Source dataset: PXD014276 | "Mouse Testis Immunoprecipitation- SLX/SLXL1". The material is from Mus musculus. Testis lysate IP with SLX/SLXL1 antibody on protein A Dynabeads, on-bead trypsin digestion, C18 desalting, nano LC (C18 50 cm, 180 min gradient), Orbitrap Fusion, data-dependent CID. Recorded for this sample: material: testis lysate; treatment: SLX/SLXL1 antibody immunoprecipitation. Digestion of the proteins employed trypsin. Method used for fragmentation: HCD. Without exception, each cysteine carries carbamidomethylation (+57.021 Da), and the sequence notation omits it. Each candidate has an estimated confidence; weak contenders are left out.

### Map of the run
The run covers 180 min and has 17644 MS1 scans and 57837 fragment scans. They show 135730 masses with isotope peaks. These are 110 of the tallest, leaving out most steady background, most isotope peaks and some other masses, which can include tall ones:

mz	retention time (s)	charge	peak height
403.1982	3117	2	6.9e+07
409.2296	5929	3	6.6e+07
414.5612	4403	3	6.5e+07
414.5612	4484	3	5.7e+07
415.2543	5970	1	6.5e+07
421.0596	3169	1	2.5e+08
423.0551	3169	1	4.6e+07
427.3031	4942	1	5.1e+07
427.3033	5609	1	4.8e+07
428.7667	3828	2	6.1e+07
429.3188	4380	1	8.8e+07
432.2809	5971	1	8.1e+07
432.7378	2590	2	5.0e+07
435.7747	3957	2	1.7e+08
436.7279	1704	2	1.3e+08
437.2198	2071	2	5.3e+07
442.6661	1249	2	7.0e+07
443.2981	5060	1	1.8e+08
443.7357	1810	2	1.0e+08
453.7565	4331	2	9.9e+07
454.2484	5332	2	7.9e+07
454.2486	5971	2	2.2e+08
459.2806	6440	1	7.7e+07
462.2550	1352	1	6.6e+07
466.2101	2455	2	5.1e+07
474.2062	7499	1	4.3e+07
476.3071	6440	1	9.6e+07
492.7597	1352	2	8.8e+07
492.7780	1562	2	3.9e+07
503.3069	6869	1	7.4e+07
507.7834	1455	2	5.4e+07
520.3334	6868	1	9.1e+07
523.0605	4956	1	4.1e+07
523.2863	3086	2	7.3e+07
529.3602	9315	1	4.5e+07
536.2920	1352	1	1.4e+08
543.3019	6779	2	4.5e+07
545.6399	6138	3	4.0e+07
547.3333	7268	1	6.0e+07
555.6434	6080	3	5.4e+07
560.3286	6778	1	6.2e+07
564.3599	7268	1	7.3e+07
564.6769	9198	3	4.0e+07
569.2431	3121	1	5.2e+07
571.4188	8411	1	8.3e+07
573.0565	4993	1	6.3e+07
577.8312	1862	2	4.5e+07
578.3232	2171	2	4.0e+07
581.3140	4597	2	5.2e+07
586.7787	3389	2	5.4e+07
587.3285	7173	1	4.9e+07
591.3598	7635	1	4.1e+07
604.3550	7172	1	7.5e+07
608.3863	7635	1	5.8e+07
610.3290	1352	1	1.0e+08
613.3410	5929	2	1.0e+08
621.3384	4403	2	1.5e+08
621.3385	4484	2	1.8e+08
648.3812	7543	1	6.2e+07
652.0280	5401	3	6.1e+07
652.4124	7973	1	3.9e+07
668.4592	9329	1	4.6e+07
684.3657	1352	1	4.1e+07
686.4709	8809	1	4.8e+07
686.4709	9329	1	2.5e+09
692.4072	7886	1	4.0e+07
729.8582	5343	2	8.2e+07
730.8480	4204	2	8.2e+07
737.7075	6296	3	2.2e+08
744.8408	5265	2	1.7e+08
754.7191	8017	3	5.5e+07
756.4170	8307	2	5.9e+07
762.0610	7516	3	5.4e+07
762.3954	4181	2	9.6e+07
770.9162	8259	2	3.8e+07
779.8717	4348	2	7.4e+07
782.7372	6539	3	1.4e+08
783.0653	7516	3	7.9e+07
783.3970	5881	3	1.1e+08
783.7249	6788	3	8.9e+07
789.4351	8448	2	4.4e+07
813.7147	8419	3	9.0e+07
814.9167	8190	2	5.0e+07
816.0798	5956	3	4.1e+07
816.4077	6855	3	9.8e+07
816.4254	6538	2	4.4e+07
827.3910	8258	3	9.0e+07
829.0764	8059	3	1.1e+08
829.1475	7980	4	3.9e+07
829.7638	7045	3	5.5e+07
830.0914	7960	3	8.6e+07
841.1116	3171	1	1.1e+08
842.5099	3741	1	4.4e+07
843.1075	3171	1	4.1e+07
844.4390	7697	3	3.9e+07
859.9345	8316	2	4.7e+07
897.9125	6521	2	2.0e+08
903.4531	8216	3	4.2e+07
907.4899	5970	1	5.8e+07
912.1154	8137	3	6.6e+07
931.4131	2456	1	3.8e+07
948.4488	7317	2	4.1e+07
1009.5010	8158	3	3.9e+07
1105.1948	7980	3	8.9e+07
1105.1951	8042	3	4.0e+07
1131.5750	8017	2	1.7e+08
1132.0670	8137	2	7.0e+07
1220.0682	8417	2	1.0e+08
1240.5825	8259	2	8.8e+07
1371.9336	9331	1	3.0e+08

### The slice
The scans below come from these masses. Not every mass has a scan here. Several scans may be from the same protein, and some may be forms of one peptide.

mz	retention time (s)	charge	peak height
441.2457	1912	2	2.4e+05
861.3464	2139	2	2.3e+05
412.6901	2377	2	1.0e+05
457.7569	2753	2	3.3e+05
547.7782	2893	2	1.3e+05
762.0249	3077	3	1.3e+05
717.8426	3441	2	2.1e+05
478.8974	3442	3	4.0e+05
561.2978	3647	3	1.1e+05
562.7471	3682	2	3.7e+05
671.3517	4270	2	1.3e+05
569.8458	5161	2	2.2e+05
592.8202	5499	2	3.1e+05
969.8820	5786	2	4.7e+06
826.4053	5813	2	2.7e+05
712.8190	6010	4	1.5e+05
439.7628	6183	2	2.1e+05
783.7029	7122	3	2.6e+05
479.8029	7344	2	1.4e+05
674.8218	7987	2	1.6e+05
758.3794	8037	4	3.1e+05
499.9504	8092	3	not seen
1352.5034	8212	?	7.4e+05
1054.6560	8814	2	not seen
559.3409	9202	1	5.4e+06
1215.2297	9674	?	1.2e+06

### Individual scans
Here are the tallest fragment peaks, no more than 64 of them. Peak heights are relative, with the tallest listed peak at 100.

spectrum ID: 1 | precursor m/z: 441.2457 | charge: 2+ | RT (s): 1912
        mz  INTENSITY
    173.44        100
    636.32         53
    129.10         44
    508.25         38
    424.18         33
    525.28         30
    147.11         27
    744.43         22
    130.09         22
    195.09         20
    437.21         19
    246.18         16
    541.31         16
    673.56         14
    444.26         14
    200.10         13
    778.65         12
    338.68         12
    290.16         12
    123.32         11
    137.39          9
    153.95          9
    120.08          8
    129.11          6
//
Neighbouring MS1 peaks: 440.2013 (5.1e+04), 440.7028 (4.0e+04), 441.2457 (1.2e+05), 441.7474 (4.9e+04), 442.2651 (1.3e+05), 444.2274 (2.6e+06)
Top candidate: HGLEAQVK - very strong
Annotated peaks:
mz,ion
636.32,b6
129.10,y1-H2O
508.25,b5
147.11,y1
744.43,y7
130.09,y1-NH3
195.09,b2
437.21,b4
246.18,y2
200.10,AQ internal
290.16,b3-H2O

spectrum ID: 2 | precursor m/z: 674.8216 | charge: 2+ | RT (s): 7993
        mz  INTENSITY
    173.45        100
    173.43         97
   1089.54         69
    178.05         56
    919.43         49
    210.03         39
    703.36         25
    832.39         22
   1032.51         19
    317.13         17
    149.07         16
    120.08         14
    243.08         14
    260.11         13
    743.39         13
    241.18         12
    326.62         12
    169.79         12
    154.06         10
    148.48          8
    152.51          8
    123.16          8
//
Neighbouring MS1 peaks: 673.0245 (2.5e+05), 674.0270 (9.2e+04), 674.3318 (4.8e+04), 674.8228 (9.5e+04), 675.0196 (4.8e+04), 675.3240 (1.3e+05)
Top candidate: MQGLSEFFFSR - very strong
Annotated peaks:
mz,ion
1089.54,y9
919.43,y7
703.36,y5
832.39,y6
1032.51,y8
317.13,b3
120.08,Imm-F
243.08,b2-NH3
260.11,b2

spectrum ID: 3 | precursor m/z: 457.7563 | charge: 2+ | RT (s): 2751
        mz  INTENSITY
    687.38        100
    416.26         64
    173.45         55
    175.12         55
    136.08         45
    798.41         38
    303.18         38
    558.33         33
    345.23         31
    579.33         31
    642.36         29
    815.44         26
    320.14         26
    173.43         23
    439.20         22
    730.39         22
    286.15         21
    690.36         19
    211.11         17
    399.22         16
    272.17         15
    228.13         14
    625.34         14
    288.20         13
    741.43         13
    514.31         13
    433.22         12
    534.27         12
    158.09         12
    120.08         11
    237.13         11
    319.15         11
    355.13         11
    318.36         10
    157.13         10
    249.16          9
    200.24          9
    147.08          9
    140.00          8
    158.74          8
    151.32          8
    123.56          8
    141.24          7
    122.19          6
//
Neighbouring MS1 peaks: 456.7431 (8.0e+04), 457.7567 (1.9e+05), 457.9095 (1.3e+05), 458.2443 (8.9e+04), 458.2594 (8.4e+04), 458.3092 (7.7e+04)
Top candidate: VQENVGLR - very strong
Annotated peaks:
mz,ion
687.38,y6
175.12,y1
798.41,y7-NH3
558.33,y5
345.23,y3
815.44,y7
211.11,b2-NH3
399.22,y7-H2O++
228.13,b2
288.20,y2
158.09,y1-NH3

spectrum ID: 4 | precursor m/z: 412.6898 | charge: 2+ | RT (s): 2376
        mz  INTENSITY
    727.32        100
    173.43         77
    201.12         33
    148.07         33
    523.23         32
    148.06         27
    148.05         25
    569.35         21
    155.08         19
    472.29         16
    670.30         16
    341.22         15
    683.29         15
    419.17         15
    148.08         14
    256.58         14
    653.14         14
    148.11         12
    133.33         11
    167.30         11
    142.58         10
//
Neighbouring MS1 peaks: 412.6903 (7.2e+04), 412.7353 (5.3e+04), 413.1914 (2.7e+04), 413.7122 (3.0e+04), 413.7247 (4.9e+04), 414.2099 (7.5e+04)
Top candidate: PGFSTCR - strong
Annotated peaks:
mz,ion
727.32,y6
523.23,y4
155.08,b2
670.30,y5
419.17,y3-NH3

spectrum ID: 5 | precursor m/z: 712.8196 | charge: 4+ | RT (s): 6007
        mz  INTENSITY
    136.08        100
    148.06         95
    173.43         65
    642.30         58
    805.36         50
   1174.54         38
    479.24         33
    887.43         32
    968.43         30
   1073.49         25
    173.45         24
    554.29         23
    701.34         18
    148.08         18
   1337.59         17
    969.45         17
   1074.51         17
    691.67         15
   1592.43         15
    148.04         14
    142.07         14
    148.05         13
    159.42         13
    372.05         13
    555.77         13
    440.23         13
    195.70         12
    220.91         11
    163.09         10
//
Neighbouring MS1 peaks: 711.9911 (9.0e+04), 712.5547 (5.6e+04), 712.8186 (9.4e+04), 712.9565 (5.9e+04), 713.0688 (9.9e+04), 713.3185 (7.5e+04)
Top candidate: HGQGVYYYVNNDTYTGEWFNHQR - very strong
Annotated peaks:
mz,ion
136.08,Imm-Y
642.30,b6
805.36,b7
1174.54,y9
479.24,b5
887.43,y6
968.43,b8
1073.49,y8
554.29,y4
701.34,y5
1337.59,y10
440.23,y3

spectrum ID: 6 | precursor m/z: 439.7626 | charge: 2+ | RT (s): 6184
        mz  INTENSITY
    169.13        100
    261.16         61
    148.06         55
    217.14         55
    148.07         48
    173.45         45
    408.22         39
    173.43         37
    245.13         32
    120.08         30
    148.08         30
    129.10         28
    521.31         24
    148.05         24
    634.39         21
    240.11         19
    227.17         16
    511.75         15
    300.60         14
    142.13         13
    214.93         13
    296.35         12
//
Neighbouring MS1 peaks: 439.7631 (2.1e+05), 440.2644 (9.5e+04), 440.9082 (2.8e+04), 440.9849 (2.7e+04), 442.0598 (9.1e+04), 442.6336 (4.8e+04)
Top candidate: LMILFNK - very strong
Annotated peaks:
mz,ion
261.16,y2
217.14,a2
408.22,y3
245.13,b2
120.08,Imm-F
129.10,y1-H2O
521.31,y4
634.39,y5

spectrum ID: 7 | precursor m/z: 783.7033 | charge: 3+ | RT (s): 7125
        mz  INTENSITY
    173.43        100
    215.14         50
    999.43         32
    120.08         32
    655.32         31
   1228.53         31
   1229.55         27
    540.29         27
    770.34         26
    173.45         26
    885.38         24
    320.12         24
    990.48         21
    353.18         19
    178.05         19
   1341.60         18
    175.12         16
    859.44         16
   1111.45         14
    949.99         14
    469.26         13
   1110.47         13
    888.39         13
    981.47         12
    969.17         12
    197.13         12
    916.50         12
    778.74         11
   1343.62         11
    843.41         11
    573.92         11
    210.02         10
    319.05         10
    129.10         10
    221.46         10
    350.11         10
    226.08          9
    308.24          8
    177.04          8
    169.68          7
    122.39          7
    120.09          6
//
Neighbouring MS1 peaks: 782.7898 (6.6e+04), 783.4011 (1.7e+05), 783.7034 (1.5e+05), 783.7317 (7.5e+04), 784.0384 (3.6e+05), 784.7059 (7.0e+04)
Top candidate: EIQQLQHMITQNDDDAFFR - very strong
Annotated peaks:
mz,ion
215.14,a2
999.43,y8
120.08,Imm-F
655.32,y5
1228.53,y10
540.29,y4
770.34,y6
885.38,y7
990.48,b8-H2O
353.18,b3-H2O
1341.60,y11
175.12,y1
859.44,b7-H2O
469.26,y3

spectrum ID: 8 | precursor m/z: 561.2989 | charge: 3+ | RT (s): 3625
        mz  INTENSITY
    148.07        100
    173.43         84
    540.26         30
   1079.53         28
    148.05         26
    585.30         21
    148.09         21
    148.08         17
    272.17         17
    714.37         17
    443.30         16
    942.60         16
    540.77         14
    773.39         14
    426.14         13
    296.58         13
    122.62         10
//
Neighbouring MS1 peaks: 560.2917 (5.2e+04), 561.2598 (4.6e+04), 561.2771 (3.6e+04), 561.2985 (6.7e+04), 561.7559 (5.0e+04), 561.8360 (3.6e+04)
Top candidate: AAIPLHPPYHPSEPR - weak
Annotated peaks:
mz,ion
540.26,y9++
1079.53,y9
585.30,y5
272.17,y2

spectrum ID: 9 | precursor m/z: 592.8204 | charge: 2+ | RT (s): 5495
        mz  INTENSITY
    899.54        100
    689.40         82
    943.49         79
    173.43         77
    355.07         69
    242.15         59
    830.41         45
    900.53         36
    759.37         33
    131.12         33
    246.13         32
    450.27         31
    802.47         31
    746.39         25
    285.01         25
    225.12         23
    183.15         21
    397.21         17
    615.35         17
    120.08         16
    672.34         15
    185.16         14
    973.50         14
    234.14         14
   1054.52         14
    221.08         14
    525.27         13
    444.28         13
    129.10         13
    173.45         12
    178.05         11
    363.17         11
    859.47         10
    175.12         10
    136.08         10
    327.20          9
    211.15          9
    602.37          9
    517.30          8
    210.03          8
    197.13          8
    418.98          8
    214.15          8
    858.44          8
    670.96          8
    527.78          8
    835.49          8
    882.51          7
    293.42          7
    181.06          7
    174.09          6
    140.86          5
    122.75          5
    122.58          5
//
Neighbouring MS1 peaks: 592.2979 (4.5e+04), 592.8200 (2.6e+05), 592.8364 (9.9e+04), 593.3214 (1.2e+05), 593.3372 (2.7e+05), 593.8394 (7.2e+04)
Top candidate: LQLASFQYSK - very strong
Annotated peaks:
mz,ion
943.49,y8
242.15,b2
830.41,y7
759.37,y6
225.12,b2-NH3
397.21,y3
120.08,Imm-F
672.34,y5
234.14,y2
1054.52,y9-NH3
525.27,y4
129.10,y1-H2O
363.17,SFQ internal
136.08,Imm-Y
214.15,a2
Likely also present: VLNLMGNPVTK (2+, m/z 593.34): b3 327.20, y4 444.28, y6 615.35, y7 746.39, y8 859.47

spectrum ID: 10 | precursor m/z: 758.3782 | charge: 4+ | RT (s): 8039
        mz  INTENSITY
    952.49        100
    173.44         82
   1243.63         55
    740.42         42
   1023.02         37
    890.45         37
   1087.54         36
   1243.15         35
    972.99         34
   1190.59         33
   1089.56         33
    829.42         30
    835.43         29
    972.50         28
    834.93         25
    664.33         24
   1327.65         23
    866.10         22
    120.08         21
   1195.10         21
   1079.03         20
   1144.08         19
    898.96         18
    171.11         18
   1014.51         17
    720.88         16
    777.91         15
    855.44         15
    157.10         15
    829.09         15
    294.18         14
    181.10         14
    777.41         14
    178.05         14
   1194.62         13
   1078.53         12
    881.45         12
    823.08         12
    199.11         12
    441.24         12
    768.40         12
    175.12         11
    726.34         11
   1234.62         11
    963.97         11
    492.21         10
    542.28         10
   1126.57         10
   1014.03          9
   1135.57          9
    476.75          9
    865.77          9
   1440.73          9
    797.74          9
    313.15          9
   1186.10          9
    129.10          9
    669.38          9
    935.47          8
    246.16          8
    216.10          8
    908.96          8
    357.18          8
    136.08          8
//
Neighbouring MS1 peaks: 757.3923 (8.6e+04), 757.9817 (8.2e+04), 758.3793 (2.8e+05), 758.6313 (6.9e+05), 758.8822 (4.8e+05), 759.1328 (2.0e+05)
Top candidate: VGSSSQPTLETFQDLLHTHPDAFYLAR - very strong
Annotated peaks:
mz,ion
952.49,y8
740.42,y6
1023.02,y17++
890.45,y15-NH3++
1087.54,b11
1243.15,y21++
1190.59,y10
1089.56,y9
829.42,y21+++ M+1
835.43,y14++ M+1
972.50,y16++
834.93,y14++
664.33,y11++
1327.65,y11
120.08,Imm-F
1079.03,y18-NH3++
1144.08,y19++
898.96,y15++
171.11,PT-CO internal
1014.51,y17-NH3++
720.88,y12++
777.91,y13++ M+1
855.44,y7
157.10,b2
829.09,y21+++
181.10,PT-H2O internal
777.41,y13++
1194.62,y20++
1078.53,y18-H2O++
199.11,PT internal
441.24,PTLE internal
768.40,y13-H2O++
175.12,y1
726.34,b8-H2O
1234.62,y21-NH3++
963.97,y16-NH3++
492.21,TFQD internal
1135.57,y19-NH3++
476.75,y8++
1440.73,y12
313.15,b4-H2O
1186.10,y20-NH3++
129.10,a2
669.38,y5
935.47,y8-NH3
246.16,y2
216.10,SQ internal
357.18,QDL internal
136.08,Imm-Y

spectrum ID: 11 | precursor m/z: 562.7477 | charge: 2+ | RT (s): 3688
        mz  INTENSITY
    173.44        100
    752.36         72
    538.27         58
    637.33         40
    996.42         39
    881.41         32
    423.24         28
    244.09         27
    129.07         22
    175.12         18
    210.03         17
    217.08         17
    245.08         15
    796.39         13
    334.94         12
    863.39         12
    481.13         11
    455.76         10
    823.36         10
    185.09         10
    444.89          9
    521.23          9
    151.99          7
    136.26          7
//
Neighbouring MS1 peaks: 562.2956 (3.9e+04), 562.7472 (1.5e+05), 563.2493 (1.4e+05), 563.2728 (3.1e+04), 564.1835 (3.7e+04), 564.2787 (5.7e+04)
Top candidate: GADEDVDTFR - very strong
Annotated peaks:
mz,ion
752.36,y6
538.27,y4
637.33,y5
996.42,y8
881.41,y7
423.24,y3
244.09,b3
129.07,b2
175.12,y1
217.08,DT internal
245.08,DE internal
863.39,y7-H2O
521.23,y4-NH3

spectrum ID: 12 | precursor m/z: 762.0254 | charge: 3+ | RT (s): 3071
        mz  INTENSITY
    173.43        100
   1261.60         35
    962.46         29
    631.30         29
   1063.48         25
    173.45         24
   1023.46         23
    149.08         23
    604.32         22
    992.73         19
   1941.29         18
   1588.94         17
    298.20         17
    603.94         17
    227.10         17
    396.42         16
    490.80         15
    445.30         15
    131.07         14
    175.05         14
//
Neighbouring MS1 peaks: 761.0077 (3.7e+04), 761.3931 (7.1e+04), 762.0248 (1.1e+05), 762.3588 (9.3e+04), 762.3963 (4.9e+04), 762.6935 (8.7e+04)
Top candidate: PENEKEPAQPTTNEDALDTGK - weak
Annotated peaks:
mz,ion
1261.60,y12
631.30,y12++
1063.48,y10
1023.46,b9
604.32,y6
227.10,b2

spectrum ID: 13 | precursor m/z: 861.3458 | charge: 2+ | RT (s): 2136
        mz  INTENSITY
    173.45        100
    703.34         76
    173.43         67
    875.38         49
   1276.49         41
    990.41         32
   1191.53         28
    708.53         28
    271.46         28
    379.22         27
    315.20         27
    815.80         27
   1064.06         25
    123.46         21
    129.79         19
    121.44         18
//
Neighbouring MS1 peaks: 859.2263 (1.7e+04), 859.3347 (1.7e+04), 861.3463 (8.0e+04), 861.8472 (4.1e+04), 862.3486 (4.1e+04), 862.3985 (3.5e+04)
Top candidate: GTGETDGNDGDGGGEEVR - weak
Annotated peaks:
mz,ion
703.34,y7
875.38,y9
1276.49,y13
990.41,y10

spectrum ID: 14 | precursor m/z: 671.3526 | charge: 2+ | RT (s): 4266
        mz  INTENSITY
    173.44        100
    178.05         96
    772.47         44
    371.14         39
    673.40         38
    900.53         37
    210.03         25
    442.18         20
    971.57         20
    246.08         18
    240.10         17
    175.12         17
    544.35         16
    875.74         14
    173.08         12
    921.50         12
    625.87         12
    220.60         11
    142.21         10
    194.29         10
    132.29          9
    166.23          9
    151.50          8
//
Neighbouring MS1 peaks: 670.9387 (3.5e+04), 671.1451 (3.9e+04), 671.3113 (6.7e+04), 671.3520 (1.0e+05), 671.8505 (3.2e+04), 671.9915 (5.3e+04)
Top candidate: (pyro)-QQMAQVEQLKR - very strong
Annotated peaks:
mz,ion
772.47,y6
371.14,b3
673.40,y5
900.53,y7
442.18,b4
971.57,y8
240.10,b2
175.12,y1

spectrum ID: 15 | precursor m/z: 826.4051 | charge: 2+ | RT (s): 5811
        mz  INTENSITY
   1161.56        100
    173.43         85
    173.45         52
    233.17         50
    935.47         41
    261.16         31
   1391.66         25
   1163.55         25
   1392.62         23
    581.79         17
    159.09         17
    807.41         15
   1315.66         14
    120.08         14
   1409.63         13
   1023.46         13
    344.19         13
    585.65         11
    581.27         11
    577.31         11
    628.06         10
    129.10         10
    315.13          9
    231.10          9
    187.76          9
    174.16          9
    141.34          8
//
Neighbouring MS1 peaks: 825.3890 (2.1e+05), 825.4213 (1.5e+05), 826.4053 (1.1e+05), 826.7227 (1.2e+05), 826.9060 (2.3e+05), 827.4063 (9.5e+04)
Top candidate: FITEPEGATEMGTLR - strong
Annotated peaks:
mz,ion
1161.56,y11
233.17,a2
935.47,y9
261.16,b2
1391.66,y13
807.41,y7
120.08,Imm-F
344.19,b3-H2O
581.27,y11++
577.31,y5
231.10,TE internal

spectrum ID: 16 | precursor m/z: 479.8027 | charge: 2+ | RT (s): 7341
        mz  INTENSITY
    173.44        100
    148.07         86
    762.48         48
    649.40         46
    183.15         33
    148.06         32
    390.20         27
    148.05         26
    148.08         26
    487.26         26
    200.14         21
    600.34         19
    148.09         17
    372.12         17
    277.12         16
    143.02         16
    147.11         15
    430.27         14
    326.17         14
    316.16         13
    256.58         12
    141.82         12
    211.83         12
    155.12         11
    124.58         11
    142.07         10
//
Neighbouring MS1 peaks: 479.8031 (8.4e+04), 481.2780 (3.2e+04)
Top candidate: LFEPLVIK - weak
Annotated peaks:
mz,ion
390.20,b3
487.26,b4
600.34,b5
147.11,y1

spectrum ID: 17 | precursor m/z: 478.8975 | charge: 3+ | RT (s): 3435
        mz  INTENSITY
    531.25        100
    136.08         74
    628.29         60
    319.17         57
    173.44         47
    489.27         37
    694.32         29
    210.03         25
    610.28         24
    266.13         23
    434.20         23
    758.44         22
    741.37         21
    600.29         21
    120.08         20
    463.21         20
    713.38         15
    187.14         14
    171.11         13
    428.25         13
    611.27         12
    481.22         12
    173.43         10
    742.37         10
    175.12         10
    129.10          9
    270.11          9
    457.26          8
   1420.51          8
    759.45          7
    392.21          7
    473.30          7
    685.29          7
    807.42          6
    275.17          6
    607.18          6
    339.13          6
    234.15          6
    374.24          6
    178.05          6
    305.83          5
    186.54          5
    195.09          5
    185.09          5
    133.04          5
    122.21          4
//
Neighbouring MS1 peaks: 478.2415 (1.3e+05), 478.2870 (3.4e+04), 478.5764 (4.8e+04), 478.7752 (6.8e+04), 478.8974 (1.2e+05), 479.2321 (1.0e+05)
Top candidate: HGQGTFIYPDGSR - very strong
Annotated peaks:
mz,ion
531.25,y5
136.08,Imm-Y
628.29,b6
319.17,y3
694.32,y6
610.28,b6-H2O
266.13,y5++
434.20,y4
741.37,b7
600.29,a6
120.08,Imm-F
463.21,b5-H2O
713.38,a7
481.22,b5
175.12,y1
270.11,PDG internal
195.09,b2

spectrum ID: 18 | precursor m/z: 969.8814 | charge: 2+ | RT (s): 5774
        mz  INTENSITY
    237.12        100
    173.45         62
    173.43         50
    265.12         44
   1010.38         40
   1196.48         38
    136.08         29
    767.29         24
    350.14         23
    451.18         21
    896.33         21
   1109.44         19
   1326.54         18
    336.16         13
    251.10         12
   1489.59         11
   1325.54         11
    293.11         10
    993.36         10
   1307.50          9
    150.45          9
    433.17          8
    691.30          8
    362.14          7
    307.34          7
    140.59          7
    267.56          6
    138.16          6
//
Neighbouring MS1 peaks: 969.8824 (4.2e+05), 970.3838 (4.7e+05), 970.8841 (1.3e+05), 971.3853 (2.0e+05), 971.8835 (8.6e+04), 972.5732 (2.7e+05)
Top candidate: unknown

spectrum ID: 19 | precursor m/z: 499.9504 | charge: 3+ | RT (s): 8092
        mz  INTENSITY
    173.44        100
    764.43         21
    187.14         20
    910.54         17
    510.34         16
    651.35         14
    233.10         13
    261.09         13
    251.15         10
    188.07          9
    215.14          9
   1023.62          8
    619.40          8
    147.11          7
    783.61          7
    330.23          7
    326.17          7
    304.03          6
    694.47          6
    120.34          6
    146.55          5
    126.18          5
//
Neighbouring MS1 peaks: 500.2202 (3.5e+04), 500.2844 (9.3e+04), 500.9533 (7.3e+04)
Top candidate: METLLSEAIHLIK - very strong
Annotated peaks:
mz,ion
187.14,y3++
910.54,y8
510.34,y4
233.10,a2
261.09,b2
1023.62,y9
147.11,y1
694.47,y6

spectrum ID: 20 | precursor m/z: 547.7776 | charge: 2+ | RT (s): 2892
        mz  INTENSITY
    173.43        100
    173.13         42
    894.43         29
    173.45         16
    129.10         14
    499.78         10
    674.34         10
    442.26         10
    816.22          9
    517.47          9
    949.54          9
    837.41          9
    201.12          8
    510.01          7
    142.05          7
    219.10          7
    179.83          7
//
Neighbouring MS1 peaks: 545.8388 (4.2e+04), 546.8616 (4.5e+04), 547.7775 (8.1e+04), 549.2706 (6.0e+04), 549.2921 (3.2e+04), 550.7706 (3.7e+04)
Top candidate: TVGYGDQINK - strong
Annotated peaks:
mz,ion
173.13,a2
894.43,y8
129.10,y1-H2O
674.34,y6
837.41,y7
201.12,b2

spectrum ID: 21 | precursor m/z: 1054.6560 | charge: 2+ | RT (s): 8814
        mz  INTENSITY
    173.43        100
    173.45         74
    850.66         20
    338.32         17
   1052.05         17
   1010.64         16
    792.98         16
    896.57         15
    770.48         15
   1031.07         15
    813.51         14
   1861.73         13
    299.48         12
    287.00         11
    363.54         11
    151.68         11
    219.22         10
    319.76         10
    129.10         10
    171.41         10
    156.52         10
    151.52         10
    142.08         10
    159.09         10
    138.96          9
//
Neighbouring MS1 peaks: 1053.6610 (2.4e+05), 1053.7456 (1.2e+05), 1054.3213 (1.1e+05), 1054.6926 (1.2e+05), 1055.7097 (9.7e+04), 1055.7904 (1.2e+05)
Top candidate: unknown

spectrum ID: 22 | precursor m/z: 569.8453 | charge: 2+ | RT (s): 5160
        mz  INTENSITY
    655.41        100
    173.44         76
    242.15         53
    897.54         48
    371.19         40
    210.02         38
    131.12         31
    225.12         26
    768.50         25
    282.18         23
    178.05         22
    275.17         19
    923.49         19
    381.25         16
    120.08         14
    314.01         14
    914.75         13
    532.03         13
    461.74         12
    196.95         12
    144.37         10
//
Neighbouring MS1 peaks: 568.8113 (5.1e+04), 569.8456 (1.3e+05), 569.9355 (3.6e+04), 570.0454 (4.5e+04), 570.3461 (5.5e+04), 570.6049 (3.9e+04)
Top candidate: LQELPLAVQK - strong
Annotated peaks:
mz,ion
655.41,y6
242.15,b2
897.54,y8
371.19,b3
225.12,b2-NH3
768.50,y7
282.18,PLA internal
275.17,y2
381.25,PLAV internal

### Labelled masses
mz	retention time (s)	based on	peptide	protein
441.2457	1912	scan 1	HGLEAQVK	Cgn
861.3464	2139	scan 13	GTGETDGNDGDGGGEEVR (uncertain)	Cep95, if the peptide is right
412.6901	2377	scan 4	PGFSTCR	Cep95
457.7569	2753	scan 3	VQENVGLR	Cep95
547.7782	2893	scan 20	TVGYGDQINK	Septin14
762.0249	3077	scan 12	PENEKEPAQPTTNEDALDTGK (uncertain)	Ccdc178, if the peptide is right
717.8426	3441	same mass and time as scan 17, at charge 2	HGQGTFIYPDGSR	Rsph1
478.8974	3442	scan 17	HGQGTFIYPDGSR	Rsph1
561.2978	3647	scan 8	AAIPLHPPYHPSEPR (uncertain)	Cep95, if the peptide is right
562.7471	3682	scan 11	GADEDVDTFR	Rsph1
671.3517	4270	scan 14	(pyro)-QQMAQVEQLKR	Cep95
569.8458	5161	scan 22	LQELPLAVQK	Ccdc178
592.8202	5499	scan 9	LQLASFQYSK	Cep95
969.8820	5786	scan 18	not assigned	-
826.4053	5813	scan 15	FITEPEGATEMGTLR	Cgn
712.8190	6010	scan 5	HGQGVYYYVNNDTYTGEWFNHQR	Rsph1
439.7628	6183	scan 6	LMILFNK	Ccdc178
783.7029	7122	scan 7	EIQQLQHMITQNDDDAFFR	Cep95
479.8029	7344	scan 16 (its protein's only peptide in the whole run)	LFEPLVIK (only a guess)	Htt, if the peptide is right (rests on one peptide)
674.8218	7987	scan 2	MQGLSEFFFSR	Ccdc178
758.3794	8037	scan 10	VGSSSQPTLETFQDLLHTHPDAFYLAR	Mcrs1
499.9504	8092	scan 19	METLLSEAIHLIK	Ccdc178
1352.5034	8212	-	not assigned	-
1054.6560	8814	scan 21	not assigned	-
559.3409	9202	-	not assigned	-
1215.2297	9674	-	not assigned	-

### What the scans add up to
- Scans 1 and 15: 2 peptides of Cingulin (Cgn, P59242). These scans cover residues 16-30 and 427-434 of its 1191 residues.
- Scans 2, 6, 19 and 22: 4 peptides of Coiled-coil domain-containing protein 178 (Ccdc178, Q8CDV0). These scans cover residues 45-55, 162-174, 209-218 and 813-819 of its 866 residues. Scan 12 may belong here too.
- Scans 3, 4, 7, 9 and 14: 5 peptides of Centrosomal protein of 95 kDa (Cep95, Q8BVV7). These scans cover residues 433-439, 495-502, 590-600, 780-798 and 809-818 of its 827 residues. Scans 8 and 13 may belong here too.
- Scans 5, 11 and 17: 3 peptides of Radial spoke head 1 homolog (Rsph1, Q8VIG3). These scans cover residues 77-89, 100-122 and 266-275 of its 301 residues.